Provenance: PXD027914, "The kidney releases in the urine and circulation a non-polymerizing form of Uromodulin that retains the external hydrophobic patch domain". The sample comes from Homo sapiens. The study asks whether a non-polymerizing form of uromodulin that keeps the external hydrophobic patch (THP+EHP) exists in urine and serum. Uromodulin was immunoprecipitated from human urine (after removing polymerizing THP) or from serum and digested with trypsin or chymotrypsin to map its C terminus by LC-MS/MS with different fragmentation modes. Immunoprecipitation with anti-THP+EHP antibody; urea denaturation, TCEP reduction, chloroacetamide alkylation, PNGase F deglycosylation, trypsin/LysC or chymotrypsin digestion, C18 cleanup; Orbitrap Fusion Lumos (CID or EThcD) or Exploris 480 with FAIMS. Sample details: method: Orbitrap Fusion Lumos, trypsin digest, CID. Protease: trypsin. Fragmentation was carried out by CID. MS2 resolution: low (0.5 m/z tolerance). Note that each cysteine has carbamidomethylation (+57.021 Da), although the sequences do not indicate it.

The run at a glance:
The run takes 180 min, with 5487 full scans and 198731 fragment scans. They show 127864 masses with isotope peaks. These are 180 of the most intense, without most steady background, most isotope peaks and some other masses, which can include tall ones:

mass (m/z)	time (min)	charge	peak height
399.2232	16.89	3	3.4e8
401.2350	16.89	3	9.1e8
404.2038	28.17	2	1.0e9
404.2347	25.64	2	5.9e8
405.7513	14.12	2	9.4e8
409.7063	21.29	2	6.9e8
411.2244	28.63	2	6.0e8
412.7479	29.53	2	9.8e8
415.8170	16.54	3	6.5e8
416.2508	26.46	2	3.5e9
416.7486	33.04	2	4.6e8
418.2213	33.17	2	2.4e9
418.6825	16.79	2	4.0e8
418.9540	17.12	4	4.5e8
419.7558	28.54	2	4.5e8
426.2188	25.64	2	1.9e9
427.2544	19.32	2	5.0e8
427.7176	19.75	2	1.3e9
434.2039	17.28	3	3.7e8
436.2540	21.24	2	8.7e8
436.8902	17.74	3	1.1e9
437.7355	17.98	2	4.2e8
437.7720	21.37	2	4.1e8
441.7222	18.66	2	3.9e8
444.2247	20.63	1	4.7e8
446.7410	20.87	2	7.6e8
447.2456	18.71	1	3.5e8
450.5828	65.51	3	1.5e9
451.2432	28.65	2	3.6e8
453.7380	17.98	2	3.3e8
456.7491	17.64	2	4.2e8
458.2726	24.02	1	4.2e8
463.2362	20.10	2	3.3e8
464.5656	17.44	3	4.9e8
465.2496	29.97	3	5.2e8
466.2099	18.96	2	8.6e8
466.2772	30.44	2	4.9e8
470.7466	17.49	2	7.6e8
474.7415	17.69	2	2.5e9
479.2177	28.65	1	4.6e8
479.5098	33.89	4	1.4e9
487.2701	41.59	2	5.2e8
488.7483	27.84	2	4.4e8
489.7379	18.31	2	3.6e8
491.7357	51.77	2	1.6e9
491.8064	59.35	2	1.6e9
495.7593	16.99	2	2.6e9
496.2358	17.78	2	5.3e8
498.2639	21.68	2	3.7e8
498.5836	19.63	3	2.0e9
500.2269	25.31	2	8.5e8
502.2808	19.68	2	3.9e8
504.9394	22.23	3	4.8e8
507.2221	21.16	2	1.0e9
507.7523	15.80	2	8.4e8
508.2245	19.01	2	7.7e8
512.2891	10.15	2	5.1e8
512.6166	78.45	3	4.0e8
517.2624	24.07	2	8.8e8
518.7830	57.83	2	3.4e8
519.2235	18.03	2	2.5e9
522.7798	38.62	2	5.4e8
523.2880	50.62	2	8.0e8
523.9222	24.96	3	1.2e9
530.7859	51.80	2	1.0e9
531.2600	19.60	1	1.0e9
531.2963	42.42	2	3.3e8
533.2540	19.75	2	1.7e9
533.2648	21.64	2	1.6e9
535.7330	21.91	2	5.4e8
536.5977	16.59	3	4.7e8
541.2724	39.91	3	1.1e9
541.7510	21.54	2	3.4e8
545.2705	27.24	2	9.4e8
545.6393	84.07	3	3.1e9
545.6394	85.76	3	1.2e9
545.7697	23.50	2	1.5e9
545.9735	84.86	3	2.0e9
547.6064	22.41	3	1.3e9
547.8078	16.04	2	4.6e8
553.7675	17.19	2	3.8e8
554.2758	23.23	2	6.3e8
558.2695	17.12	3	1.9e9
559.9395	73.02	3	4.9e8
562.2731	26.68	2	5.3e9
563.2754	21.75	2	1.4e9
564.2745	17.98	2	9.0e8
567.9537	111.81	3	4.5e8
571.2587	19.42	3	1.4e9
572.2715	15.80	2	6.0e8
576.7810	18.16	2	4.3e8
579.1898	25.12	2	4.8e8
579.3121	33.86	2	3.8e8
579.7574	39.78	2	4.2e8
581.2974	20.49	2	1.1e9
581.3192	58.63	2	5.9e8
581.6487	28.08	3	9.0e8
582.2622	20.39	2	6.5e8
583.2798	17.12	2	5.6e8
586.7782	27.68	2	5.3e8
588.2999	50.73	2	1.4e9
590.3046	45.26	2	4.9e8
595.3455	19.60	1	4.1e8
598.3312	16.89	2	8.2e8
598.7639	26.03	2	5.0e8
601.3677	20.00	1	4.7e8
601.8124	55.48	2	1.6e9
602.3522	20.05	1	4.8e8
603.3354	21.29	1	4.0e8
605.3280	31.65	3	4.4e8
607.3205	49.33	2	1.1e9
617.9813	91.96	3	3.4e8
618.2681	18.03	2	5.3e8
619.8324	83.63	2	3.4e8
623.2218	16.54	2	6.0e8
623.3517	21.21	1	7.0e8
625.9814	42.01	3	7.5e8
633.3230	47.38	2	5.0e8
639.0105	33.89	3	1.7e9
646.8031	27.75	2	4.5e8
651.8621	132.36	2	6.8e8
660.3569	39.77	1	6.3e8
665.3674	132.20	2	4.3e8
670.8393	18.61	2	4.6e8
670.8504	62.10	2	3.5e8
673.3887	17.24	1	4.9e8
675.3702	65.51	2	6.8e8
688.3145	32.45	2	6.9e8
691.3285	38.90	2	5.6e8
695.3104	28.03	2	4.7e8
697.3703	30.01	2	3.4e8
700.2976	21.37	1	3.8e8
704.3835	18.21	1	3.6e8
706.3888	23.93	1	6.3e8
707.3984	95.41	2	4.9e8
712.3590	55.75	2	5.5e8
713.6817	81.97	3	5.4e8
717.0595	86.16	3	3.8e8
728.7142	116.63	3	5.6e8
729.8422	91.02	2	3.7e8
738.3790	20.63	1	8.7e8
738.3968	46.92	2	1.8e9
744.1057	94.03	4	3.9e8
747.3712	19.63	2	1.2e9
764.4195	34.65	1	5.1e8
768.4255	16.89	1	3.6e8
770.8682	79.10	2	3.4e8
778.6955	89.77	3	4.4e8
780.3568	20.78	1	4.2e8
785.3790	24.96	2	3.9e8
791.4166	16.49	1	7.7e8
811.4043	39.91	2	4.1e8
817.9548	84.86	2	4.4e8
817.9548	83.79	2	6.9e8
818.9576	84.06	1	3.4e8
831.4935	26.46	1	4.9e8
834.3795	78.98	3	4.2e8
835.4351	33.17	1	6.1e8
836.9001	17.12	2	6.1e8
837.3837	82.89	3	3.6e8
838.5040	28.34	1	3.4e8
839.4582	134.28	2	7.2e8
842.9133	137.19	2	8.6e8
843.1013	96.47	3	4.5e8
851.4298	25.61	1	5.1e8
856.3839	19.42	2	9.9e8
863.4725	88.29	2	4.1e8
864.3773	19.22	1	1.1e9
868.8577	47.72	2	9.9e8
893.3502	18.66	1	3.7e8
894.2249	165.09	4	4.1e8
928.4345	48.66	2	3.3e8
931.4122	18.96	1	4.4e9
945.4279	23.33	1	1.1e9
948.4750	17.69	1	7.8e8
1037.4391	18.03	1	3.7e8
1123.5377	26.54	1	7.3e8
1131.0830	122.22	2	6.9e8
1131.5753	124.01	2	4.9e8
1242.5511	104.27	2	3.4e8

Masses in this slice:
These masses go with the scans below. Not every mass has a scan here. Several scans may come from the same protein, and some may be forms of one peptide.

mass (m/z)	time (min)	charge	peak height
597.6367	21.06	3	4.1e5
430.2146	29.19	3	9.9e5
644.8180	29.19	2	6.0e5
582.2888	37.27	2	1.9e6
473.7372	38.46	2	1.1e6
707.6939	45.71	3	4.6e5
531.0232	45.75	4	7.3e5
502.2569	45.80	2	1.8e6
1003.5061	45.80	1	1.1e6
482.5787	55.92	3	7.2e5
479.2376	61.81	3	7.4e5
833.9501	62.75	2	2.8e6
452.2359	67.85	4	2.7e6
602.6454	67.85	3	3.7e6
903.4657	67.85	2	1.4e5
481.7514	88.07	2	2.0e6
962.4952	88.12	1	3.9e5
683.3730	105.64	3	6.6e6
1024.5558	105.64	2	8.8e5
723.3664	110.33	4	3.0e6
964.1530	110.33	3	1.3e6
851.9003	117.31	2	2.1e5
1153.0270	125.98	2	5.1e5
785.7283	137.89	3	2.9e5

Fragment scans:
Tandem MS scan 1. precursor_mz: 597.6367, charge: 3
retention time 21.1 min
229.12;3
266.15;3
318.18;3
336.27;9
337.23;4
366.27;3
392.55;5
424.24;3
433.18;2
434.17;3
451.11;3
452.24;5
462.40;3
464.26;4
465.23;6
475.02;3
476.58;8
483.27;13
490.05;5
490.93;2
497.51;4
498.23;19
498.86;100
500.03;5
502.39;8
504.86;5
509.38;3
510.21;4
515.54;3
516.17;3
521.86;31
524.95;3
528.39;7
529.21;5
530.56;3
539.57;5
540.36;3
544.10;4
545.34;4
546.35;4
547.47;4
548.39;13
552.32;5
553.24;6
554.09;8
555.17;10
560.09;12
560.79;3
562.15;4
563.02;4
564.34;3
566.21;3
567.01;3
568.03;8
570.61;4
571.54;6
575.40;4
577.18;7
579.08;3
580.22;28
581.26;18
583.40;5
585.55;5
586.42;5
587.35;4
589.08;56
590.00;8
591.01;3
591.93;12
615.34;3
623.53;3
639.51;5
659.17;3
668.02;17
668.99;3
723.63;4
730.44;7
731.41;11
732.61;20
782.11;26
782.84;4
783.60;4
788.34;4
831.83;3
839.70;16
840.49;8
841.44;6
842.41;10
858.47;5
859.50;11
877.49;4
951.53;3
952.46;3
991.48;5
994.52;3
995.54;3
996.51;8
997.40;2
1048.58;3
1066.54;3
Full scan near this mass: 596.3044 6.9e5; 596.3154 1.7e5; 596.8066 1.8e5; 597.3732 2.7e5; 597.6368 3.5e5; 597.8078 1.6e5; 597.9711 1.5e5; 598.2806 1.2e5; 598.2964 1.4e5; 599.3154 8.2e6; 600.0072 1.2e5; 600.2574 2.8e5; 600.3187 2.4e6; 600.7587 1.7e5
Leading candidate: IDVEGHHYGPASPQRK (prob. 99%)
From: Glycerophosphocholine cholinephosphodiesterase ENPP6 (ENPP6, Q6UWR7)
Annotation: 589.08: b11++, 521.86: y14+++, 782.11: y14++, 732.61: y13++, 668.02: y12++, 839.70: y15++, 591.93: precursor-H2O+++, 560.09: y15+++, 502.39: y9++, 476.58: b8++, 528.39: y4, 788.34: b7, 615.34: y5, 951.53: b8, 229.12: b2

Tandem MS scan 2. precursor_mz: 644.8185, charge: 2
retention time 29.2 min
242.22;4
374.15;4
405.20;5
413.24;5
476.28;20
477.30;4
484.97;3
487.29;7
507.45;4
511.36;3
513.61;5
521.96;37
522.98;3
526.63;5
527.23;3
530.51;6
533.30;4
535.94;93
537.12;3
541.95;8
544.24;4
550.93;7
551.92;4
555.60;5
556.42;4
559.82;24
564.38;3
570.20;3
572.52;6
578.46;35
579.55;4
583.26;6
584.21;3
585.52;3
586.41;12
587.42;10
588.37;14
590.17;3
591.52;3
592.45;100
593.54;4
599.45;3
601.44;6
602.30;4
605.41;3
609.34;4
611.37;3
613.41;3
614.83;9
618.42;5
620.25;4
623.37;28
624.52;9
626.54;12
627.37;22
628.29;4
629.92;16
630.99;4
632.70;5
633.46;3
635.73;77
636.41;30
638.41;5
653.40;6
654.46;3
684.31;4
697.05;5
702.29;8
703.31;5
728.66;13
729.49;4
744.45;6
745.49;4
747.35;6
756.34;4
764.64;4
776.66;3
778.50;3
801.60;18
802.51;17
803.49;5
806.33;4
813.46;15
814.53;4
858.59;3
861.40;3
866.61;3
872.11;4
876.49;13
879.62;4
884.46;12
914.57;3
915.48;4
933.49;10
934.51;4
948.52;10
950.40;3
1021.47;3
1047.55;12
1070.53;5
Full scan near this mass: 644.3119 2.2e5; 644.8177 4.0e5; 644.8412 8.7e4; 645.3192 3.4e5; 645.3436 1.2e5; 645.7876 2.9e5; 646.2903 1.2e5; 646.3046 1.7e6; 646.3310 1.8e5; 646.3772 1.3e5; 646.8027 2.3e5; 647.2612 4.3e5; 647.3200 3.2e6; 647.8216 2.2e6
Leading candidate: LGPHAGDVEGHLS (prob. 99%)
From: Apolipoprotein A-IV (APOA4, P06727)
Annotation: 592.45: b12++, 535.94: b11++, 635.73: precursor-H2O++, 623.37: y6-H2O, 559.82: y11++, 476.28: b5, 813.46: y8, 588.37: y12++, 876.49: b9, 884.46: y9, 933.49: b10, 624.52: y6-H2O iso1, 747.35: b8, 413.24: y4, 1070.53: b11, 405.20: b4, 814.53: y8 iso1, 477.30: b5 iso1, 915.48: b10-H2O, 756.34: y7, 533.30: b6, 934.51: b10 iso1, 1021.47: y10

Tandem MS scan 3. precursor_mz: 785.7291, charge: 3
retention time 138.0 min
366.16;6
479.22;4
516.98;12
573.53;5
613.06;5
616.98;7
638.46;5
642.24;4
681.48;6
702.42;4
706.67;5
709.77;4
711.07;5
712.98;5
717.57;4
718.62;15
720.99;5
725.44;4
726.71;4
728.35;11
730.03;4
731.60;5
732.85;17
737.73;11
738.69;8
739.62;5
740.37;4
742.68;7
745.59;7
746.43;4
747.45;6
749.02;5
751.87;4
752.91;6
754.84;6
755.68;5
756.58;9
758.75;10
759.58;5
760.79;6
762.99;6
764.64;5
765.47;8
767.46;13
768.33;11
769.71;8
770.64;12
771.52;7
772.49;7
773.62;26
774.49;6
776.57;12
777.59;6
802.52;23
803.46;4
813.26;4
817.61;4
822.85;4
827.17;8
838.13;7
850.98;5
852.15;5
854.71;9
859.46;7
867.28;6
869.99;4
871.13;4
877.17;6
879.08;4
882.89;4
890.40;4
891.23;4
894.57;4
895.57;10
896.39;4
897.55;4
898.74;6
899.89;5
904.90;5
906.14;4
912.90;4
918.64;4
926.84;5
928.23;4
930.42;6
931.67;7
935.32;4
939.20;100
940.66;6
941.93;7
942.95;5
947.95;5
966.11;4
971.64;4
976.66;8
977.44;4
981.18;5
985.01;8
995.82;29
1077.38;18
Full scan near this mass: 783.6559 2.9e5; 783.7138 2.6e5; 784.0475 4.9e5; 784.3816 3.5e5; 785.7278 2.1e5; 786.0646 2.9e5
Leading candidate: SDYISDEALESLPGFKEIVSR (prob. 99%)
From: Glycerophosphocholine cholinephosphodiesterase ENPP6 (ENPP6, Q6UWR7)
Annotation: 939.20: y17++, 995.82: y18++, 773.62: y14++, 1077.38: y19++, 718.62: y19+++, 516.98: y9++, 737.73: y13++, 895.57: y16++, 366.16: b3, 479.22: b4

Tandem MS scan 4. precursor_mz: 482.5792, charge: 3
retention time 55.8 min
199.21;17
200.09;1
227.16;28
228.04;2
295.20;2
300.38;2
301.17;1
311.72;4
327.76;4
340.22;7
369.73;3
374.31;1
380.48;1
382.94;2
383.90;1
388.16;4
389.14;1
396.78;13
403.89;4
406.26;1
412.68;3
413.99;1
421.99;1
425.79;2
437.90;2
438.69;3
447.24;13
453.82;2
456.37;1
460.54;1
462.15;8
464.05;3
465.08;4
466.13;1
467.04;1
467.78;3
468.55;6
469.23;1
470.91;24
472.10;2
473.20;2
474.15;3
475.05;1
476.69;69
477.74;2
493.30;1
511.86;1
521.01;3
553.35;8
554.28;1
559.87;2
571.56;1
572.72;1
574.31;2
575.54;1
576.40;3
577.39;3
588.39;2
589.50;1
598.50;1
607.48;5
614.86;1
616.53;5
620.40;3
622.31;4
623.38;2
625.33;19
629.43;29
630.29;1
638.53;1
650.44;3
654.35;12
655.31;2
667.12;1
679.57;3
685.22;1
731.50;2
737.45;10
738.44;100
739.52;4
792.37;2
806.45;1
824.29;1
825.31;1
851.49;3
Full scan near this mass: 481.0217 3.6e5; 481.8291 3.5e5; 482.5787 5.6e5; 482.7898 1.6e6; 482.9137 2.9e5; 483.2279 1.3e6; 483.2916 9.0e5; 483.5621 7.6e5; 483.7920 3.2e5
Leading candidate: NHQLEGLTFQMK (prob. 99%)
From: Apolipoprotein A-IV (APOA4, P06727)
Annotation: 476.69: precursor-H2O+++, 447.24: b8++, 396.78: b7++, 654.35: y5, 553.35: y4, 340.22: b6++, 622.31: b5, 650.44: b11++, 521.01: b9++, 655.31: y5 iso1, 623.38: b5 iso1, 554.28: y4 iso1

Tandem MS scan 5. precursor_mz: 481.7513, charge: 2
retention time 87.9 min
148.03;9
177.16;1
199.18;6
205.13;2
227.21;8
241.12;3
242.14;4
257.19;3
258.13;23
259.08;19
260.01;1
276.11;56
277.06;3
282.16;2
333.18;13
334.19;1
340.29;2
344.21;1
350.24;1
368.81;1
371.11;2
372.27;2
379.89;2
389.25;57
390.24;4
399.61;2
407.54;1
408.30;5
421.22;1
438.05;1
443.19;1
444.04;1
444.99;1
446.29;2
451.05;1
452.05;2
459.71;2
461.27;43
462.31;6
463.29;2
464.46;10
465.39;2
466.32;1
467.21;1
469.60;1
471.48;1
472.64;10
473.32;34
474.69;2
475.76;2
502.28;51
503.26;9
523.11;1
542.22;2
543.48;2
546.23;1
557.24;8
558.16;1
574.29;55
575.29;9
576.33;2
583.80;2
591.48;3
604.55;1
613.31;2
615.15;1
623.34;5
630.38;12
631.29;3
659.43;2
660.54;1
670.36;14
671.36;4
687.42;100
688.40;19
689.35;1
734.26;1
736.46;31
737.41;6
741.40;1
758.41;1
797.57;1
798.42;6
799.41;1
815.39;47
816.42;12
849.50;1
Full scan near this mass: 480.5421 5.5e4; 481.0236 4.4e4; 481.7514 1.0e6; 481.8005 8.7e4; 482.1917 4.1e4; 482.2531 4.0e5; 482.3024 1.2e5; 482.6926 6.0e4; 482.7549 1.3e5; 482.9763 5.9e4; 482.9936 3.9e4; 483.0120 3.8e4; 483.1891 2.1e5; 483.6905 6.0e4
Leading candidate: GFQQILAGE (prob. 99%)
From: ATP synthase F(1) complex subunit beta, mitochondrial (ATP5F1B, P06576)
Annotation: 687.42: b6, 389.25: y4, 276.11: y3, 574.29: b5, 502.28: y5, 815.39: b8, 461.27: b4, 258.13: y3-H2O, 688.40: b6 iso1, 670.36: b6-NH3, 333.18: b3, 630.38: y6, 816.42: b8 iso1, 472.64: precursor-H2O++, 575.29: b5 iso1, 148.03: y1, 503.26: y5 iso1, 557.24: b5-NH3, 462.31: b4 iso1, 798.42: b8-NH3, 390.24: y4 iso1, 671.36: b6-NH3 iso1, 631.29: y6 iso1, 613.31: y6-NH3, 799.41: b8-NH3 iso1, 558.16: b5-NH3 iso1

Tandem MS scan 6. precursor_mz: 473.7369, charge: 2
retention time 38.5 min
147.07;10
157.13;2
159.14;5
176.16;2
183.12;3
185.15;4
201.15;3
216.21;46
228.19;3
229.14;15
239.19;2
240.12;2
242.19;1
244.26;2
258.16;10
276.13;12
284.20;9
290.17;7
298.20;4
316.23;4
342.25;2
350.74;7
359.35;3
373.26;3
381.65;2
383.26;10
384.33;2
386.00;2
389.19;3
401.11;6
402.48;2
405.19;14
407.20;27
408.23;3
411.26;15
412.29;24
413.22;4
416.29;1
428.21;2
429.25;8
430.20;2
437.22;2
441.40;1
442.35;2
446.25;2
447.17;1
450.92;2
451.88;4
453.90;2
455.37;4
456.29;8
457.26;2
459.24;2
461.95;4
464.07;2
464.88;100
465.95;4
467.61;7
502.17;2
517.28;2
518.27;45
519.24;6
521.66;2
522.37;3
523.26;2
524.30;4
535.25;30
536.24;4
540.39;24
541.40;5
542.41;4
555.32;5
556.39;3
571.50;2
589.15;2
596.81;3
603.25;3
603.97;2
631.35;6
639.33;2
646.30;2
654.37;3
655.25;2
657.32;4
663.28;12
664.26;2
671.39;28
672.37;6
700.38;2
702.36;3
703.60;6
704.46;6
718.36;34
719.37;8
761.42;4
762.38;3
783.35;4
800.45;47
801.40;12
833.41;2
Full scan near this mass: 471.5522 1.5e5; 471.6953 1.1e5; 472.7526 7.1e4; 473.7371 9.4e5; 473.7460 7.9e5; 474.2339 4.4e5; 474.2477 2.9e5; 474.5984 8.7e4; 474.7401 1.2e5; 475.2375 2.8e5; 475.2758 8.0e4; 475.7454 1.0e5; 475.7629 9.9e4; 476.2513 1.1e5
Leading candidate: ALVQQMEQ (prob. 99%)
From: Apolipoprotein A-IV (APOA4, P06727)
Annotation: 464.88: precursor-H2O++, 800.45: b7, 518.27: y4-NH3, 535.25: y4, 671.39: b6, 407.20: y3, 412.29: b4, 540.39: b5, 663.28: y5, 801.40: b7 iso1, 276.13: y2, 258.16: y2-H2O, 147.07: y1, 284.20: b3, 672.37: b6 iso1, 519.24: y4-NH3 iso1, 541.40: b5 iso1, 783.35: b7-NH3, 185.15: b2, 413.22: b4 iso1, 536.24: y4 iso1, 522.37: b5-H2O, 408.23: y3 iso1, 654.37: b6-NH3, 389.19: y3-H2O, 517.28: y4-H2O, 664.26: y5 iso1, 646.30: y5-NH3

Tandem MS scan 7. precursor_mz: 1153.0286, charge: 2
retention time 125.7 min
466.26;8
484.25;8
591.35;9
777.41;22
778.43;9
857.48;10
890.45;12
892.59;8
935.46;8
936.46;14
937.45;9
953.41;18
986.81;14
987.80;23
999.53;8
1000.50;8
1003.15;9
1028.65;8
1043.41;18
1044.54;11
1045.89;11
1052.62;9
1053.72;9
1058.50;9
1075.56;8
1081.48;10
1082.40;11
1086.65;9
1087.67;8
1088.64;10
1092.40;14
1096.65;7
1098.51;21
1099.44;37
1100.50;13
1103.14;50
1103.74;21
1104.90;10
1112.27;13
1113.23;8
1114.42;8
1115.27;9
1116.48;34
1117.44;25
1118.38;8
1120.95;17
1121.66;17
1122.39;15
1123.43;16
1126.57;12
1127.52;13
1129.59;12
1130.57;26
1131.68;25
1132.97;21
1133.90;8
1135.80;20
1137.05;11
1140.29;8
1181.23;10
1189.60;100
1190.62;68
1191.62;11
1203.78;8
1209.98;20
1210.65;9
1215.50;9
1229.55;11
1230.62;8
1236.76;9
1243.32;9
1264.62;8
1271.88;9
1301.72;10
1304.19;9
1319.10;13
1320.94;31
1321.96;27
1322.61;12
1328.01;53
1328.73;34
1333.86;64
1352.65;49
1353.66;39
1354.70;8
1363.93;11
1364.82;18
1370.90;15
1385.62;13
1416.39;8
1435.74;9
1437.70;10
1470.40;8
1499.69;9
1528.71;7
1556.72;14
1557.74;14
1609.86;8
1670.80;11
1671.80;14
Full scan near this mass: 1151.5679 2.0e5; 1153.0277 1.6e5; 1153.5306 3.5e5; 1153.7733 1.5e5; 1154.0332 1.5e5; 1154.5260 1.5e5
Leading candidate: LTCM[+15.9949]INGFYPSDISVEWEK (prob. 99%)
Annotation: 1189.60: y10, 1190.62: y10 iso1, 1352.65: y11, 1353.66: y11 iso1, 1099.44: b9-NH3, 1116.48: b9, 1117.44: b9 iso1, 777.41: y6, 1098.51: b9-H2O, 953.41: b8, 1557.74: y13 iso1, 1556.72: y13, 936.46: b8-NH3, 1092.40: y9, 1671.80: y14 iso1, 1100.50: b9-NH3 iso1, 890.45: y7, 1670.80: y14, 1499.69: y12, 937.45: b8-NH3 iso1, 591.35: y4, 778.43: y6 iso1, 892.59: y15++, 935.46: b8-H2O, 1075.56: y9-NH3, 1528.71: b13, 1096.65: y18++

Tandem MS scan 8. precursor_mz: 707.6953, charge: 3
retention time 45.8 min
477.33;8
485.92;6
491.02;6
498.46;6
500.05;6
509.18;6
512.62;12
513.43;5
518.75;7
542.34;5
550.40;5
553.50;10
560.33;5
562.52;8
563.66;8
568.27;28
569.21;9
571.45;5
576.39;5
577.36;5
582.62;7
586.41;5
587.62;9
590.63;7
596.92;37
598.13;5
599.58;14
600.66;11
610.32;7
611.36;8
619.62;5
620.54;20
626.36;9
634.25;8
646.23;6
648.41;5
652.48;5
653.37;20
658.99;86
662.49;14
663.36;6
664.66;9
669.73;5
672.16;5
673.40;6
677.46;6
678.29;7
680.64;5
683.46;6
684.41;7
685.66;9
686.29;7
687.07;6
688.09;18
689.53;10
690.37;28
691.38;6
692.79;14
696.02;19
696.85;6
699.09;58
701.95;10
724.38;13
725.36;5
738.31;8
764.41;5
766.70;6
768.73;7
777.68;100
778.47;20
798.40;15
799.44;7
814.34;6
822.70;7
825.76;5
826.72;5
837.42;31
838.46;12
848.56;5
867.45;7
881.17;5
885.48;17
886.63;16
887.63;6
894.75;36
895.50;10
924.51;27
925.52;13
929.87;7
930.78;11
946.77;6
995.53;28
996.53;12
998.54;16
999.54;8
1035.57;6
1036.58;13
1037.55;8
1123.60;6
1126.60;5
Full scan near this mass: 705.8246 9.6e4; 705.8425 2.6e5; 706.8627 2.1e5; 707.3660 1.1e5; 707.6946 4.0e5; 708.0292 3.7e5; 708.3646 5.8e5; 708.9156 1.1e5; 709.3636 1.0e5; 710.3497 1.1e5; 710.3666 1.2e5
Leading candidate: VLRENADSLQASLRPHADE (prob. 99%)
From: Apolipoprotein A-IV (APOA4, P06727)
Annotation: 777.68: b14++, 658.99: b18+++, 699.09: b13++, 596.92: b16+++, 894.75: b16++, 837.42: y7, 568.27: y5, 995.53: y9, 690.37: b13-H2O++, 924.51: y8, 885.48: b8, 998.54: b9, 798.40: b7, 599.58: b11++, 662.49: y12++, 925.52: y8 iso1, 724.38: y6, 996.53: y9 iso1, 838.46: y7 iso1, 701.95: precursor-H2O+++, 569.21: y5 iso1, 999.54: b9 iso1, 562.52: y10++, 799.44: b7 iso1, 867.45: b8-H2O, 1123.60: y10, 683.46: b6, 1126.60: b10, 725.36: y6 iso1

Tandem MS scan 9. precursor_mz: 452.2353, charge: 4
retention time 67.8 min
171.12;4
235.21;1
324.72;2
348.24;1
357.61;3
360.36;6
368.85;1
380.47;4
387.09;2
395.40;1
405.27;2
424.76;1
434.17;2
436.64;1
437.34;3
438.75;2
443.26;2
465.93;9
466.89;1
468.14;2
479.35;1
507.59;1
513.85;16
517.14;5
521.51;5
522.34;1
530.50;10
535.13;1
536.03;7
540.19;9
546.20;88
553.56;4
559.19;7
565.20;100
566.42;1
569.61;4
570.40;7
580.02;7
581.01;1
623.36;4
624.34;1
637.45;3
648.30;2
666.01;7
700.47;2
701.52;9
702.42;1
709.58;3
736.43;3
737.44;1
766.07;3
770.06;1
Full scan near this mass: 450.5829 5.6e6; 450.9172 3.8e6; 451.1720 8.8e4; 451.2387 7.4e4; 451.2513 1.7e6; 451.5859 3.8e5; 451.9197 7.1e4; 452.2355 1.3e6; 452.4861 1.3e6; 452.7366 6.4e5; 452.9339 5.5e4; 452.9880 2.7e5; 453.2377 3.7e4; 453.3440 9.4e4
Leading candidate: LGPHAGDVEGHLSFLEK (prob. 99%)
From: Apolipoprotein A-IV (APOA4, P06727)
Annotation: 565.20: y16+++, 546.20: y15+++, 513.85: y14+++, 530.50: y9++, 540.19: y15-H2O+++, 465.93: y8++, 701.52: y13++, 666.01: y12++, 580.02: y10++, 623.36: y5, 171.12: b2, 709.58: b14++, 637.45: y11++, 766.07: b15++, 736.43: y6, 437.34: y7++, 324.72: b7++, 648.30: b7, 624.34: y5 iso1, 737.44: y6 iso1

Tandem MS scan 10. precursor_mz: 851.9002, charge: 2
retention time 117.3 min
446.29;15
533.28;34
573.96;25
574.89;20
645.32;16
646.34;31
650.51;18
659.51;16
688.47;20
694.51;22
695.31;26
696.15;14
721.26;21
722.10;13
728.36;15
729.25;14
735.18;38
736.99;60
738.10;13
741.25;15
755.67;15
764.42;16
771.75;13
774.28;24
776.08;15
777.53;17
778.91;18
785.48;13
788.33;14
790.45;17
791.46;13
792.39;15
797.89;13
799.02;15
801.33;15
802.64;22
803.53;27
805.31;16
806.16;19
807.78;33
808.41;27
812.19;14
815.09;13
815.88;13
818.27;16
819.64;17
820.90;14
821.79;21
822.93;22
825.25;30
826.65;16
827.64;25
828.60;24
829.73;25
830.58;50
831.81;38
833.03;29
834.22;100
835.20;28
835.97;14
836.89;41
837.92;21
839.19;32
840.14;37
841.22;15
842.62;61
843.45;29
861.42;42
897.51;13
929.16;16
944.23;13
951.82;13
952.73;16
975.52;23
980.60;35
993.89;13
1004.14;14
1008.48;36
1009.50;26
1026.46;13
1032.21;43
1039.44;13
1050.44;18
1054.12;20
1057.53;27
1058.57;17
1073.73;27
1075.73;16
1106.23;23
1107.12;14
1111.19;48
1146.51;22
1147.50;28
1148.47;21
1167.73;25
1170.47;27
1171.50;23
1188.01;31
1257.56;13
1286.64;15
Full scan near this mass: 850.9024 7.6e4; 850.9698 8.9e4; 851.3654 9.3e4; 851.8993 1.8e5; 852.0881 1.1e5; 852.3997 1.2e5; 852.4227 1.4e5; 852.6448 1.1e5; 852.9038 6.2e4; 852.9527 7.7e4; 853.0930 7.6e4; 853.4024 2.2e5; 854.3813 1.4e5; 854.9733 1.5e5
Leading candidate: VMWDYFSQLSNNAK (prob. 99%)
From: Apolipoprotein A-IV (APOA4, P06727)
Annotation: 842.62: precursor-H2O++, 736.99: y12++, 861.42: y8, 1008.48: y9, 533.28: y5, 646.34: y6, 1170.47: b9, 1009.50: y9 iso1, 695.31: b5, 1286.64: y11, 446.29: y4, 696.15: b5 iso1, 1039.44: b8-H2O, 1257.56: b10

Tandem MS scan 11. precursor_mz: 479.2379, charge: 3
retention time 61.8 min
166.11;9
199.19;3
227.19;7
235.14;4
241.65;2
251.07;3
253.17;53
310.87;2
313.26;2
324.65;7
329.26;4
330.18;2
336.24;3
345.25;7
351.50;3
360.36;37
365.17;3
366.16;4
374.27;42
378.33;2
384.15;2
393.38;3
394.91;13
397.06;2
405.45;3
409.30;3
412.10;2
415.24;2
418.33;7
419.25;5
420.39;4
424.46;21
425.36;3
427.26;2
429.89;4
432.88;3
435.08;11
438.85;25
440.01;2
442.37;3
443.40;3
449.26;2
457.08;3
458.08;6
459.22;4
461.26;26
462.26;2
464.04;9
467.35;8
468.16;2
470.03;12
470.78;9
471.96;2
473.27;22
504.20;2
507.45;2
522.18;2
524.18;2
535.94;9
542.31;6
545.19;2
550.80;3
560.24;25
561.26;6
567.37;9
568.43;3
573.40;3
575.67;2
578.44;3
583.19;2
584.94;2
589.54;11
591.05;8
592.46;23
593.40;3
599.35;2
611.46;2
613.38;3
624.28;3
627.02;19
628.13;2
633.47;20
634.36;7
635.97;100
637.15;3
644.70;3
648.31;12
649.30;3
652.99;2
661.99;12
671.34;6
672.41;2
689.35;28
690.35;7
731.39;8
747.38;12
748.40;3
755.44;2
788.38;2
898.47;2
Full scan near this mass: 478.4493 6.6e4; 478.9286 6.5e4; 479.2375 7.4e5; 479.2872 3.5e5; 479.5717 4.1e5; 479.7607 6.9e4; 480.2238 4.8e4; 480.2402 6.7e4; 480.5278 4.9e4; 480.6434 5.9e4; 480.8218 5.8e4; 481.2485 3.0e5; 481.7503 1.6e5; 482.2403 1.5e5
Compared with scan 2, the neutral mass is about 147.07 Da heavier. Recurring here: scan 2's b8, b11++ and b12++. Shifted by that mass, divided by the ion's charge: scan 2's y4 to 560.24 (y5 here), y11++ to 633.47 (y12++ here), y12++ to 661.99 (y13++ here).
Leading candidate: LGPHAGDVEGHLSF (prob. 99%)
From: Apolipoprotein A-IV (APOA4, P06727)
Annotation: 635.97: b13++, 253.17: y2, 374.27: b8++, 689.35: y6, 438.85: b9++, 560.24: y5, 592.46: b12++, 473.27: precursor-H2O+++, 424.46: b13+++, 633.47: y12++, 627.02: b13-H2O++, 394.91: y7++, 648.31: b7, 747.38: b8, 661.99: y13++, 166.11: y1, 535.94: b11++, 467.35: b10++, 690.35: y6 iso1, 324.65: b7++, 671.34: y6-H2O, 561.26: y5 iso1, 542.31: y5-H2O, 235.14: y2-H2O, 366.16: y3, 748.40: b8 iso1, 649.30: b7 iso1, 788.38: y7, 672.41: y6-H2O iso1

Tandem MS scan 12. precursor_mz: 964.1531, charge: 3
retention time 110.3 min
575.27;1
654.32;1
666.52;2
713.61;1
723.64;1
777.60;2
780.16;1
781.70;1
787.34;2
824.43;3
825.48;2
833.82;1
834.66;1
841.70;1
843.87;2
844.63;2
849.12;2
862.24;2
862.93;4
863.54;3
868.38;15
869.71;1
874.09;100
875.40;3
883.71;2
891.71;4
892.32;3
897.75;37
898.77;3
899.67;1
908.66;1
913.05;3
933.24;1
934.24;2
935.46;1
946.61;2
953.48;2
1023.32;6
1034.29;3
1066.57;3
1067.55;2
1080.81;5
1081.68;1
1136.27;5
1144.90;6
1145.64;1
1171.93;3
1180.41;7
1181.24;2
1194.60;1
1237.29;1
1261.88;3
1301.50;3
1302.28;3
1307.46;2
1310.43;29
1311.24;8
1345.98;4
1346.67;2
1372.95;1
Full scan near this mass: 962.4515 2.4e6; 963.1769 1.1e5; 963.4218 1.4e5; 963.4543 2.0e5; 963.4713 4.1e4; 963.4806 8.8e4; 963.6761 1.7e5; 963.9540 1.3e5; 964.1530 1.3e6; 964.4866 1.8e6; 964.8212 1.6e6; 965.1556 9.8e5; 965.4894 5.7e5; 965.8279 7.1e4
Leading candidate: SLAPYAQDTQEKLNHQLEGLTFQMK (prob. 99%)
From: Apolipoprotein A-IV (APOA4, P06727)
Annotation: 874.09: y22+++, 897.75: y23+++, 1310.43: y22++, 1180.41: y20++, 1023.32: y17++, 1144.90: y19++, 1080.81: y18++, 1345.98: y23++, 1261.88: y21++, 1066.57: y9, 824.43: y7, 913.05: b16++, 1034.29: b18++, 953.48: y8, 1067.55: y9 iso1, 825.48: y7 iso1

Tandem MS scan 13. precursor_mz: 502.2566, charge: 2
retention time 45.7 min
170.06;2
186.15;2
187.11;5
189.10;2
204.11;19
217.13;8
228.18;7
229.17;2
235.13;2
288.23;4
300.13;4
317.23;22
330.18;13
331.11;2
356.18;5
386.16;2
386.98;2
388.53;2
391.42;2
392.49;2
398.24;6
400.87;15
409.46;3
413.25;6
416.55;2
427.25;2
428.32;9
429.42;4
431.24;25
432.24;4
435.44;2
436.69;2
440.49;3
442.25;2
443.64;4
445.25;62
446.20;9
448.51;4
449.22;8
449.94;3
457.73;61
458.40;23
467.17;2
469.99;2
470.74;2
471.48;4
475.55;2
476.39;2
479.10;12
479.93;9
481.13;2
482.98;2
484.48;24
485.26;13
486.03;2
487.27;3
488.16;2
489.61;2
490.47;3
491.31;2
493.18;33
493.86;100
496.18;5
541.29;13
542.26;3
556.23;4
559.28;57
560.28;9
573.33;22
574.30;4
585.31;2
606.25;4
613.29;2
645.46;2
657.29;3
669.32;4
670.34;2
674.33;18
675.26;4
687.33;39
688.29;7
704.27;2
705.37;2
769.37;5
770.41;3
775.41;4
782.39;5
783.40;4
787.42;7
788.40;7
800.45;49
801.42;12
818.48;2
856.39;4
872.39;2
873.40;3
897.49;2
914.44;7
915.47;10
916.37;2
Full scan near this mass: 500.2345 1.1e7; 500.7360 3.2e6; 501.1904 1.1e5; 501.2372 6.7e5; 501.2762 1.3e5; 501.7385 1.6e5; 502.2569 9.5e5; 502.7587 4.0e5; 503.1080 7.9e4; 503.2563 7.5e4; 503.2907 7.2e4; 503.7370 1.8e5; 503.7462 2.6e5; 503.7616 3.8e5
Leading candidate: SELTQQLNA (prob. 99%)
From: Apolipoprotein A-IV (APOA4, P06727)
Annotation: 445.25: y4, 559.28: b5, 800.45: b7, 687.33: b6, 493.18: precursor-H2O++, 431.24: b4, 317.23: y3, 573.33: y5, 204.11: y2, 674.33: y6, 330.18: b3, 541.29: b5-H2O, 801.42: b7 iso1, 428.32: y4-NH3, 560.28: b5 iso1, 446.20: y4 iso1, 217.13: b2, 787.42: y7, 688.29: b6 iso1, 914.44: b8, 413.25: b4-H2O, 782.39: b7-H2O, 187.11: y2-NH3, 769.37: y7-H2O, 574.30: y5 iso1, 300.13: y3-NH3, 675.26: y6 iso1, 432.24: b4 iso1, 669.32: b6-H2O, 657.29: y6-NH3, 427.25: y4-H2O

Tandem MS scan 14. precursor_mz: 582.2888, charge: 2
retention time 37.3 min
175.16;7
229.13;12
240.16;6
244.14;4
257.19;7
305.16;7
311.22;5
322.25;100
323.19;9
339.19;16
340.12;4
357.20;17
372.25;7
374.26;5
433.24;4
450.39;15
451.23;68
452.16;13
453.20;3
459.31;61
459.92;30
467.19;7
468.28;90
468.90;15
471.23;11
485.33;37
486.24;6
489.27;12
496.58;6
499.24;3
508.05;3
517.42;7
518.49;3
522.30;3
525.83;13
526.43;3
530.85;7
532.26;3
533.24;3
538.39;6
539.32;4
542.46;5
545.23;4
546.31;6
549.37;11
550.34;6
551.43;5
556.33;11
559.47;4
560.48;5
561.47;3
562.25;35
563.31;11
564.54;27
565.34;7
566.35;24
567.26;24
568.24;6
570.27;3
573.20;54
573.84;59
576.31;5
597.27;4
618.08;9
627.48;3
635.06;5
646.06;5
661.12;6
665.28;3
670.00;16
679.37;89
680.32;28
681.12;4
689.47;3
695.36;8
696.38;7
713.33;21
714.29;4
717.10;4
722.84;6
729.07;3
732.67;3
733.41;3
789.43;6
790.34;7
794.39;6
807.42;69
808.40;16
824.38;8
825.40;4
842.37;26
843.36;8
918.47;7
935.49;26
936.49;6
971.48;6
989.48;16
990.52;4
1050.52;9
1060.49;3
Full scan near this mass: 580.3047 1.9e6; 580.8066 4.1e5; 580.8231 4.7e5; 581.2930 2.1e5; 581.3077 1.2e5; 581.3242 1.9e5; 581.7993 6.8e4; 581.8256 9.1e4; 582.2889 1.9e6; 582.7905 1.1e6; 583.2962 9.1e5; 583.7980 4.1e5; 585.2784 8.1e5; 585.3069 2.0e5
Leading candidate: LDQQVEEFR (prob. 99%)
From: Apolipoprotein A-IV (APOA4, P06727)
Annotation: 322.25: y2, 468.28: y7++ or b4-NH3, 679.37: y5, 807.42: y6, 451.23: y3, 573.20: precursor-H2O++, 485.33: b4, 680.32: y5 iso1, 935.49: y7, 842.37: b7, 566.35: b5-H2O, 713.33: b6, 357.20: b3, 989.48: b8, 808.40: y6 iso1, 339.19: b3-H2O, 452.16: y3 iso1, 525.83: y8++, 229.13: b2, 556.33: a5, 1050.52: y8, 695.36: b6-H2O, 843.36: b7 iso1, 824.38: b7-H2O, 918.47: y7-NH3, 467.19: b4-H2O, 175.16: y1, 305.16: y2-NH3, 789.43: y6-H2O, 486.24: b4 iso1, 971.48: b8-H2O, 936.49: y7 iso1, 714.29: b6 iso1, 433.24: y3-H2O, 990.52: b8 iso1

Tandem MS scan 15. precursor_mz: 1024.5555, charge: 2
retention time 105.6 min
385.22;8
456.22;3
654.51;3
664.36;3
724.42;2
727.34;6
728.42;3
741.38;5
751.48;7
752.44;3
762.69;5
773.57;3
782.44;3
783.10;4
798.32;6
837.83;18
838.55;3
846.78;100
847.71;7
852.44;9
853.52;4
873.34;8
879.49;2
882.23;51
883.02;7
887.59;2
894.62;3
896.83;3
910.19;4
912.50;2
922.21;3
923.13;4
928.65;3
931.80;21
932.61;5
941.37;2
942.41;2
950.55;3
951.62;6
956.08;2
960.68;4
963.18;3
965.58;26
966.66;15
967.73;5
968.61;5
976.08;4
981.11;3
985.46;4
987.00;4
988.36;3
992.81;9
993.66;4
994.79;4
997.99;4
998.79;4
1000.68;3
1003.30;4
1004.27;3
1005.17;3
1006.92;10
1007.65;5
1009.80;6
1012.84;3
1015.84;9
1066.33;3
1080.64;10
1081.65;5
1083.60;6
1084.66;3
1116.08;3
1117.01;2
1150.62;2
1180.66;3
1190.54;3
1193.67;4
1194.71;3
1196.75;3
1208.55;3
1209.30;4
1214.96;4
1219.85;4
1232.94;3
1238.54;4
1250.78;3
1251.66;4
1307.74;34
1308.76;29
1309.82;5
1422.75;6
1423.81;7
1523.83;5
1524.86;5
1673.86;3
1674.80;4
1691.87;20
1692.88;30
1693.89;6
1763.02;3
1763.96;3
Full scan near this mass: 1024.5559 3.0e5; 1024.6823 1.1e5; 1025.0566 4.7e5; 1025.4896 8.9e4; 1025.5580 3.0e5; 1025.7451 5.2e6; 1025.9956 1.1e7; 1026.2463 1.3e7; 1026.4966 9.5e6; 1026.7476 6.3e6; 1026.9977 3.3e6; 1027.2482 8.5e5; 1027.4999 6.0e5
Leading candidate: SVVAPATDGGLN[+0.9840]LTSTFLRK (prob. 99%)
From: Prostaglandin-H2 D-isomerase (PTGDS, P41222)
Annotation: 846.78: y16++, 882.23: y17++, 1307.74: y12, 1308.76: y12 iso1, 965.58: y8, 931.80: y18++, 1691.87: y16, 966.66: y8 iso1, 1080.64: y9, 1015.84: precursor-H2O++, 852.44: y7, 751.48: y6, 1423.81: y13 iso1, 1422.75: y13, 1083.60: b12, 798.32: b9, 1523.83: y14, 1081.65: y9 iso1, 741.38: b8, 968.61: b11, 1524.86: y14 iso1, 853.52: y7 iso1, 1193.67: y10, 1250.78: y11, 1763.96: y17 iso1, 752.44: y6 iso1, 1084.66: b12 iso1, 664.36: y5, 1196.75: b13, 1673.86: y16-H2O, 1194.71: y10 iso1, 1763.02: y17, 950.55: b11-H2O

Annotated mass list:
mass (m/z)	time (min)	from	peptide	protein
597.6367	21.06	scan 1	IDVEGHHYGPASPQRK	ENPP6
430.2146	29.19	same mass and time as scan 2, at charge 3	LGPHAGDVEGHLS	APOA4
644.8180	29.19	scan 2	LGPHAGDVEGHLS	APOA4
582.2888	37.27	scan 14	LDQQVEEFR	APOA4
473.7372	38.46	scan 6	ALVQQMEQ	APOA4
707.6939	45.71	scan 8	VLRENADSLQASLRPHADE	APOA4
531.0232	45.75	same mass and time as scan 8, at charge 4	VLRENADSLQASLRPHADE	APOA4
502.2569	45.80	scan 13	SELTQQLNA	APOA4
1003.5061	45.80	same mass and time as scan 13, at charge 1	SELTQQLNA	APOA4
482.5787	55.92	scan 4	NHQLEGLTFQMK	APOA4
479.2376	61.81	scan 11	LGPHAGDVEGHLSF	APOA4
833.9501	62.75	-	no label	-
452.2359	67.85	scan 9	LGPHAGDVEGHLSFLEK	APOA4
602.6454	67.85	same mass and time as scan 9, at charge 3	LGPHAGDVEGHLSFLEK	APOA4
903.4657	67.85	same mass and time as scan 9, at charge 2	LGPHAGDVEGHLSFLEK	APOA4
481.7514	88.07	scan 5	GFQQILAGE	ATP5F1B
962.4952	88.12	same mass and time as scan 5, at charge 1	GFQQILAGE	ATP5F1B
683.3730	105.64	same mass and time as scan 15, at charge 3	SVVAPATDGGLN[+0.9840]LTSTFLRK	PTGDS
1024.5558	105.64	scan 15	SVVAPATDGGLN[+0.9840]LTSTFLRK	PTGDS
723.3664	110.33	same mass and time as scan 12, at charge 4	SLAPYAQDTQEKLNHQLEGLTFQMK	APOA4
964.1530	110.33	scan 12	SLAPYAQDTQEKLNHQLEGLTFQMK	APOA4
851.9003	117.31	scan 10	VMWDYFSQLSNNAK	APOA4
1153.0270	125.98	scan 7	LTCM[+15.9949]INGFYPSDISVEWEK	-
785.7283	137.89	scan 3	SDYISDEALESLPGFKEIVSR	ENPP6

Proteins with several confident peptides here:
- Scans 1 and 3: 2 peptides of Glycerophosphocholine cholinephosphodiesterase ENPP6 (ENPP6, Q6UWR7). These scans cover residues 36-56 and 192-207 of its 440 residues.
- Scans 2, 4, 6, 8, 9, 10, 11, 12, 13 and 14: 10 peptides of Apolipoprotein A-IV (APOA4, P06727). These scans cover residues 30-43, 52-60, 167-185, 222-246, 296-304, 317-324 and 329-345 of its 396 residues.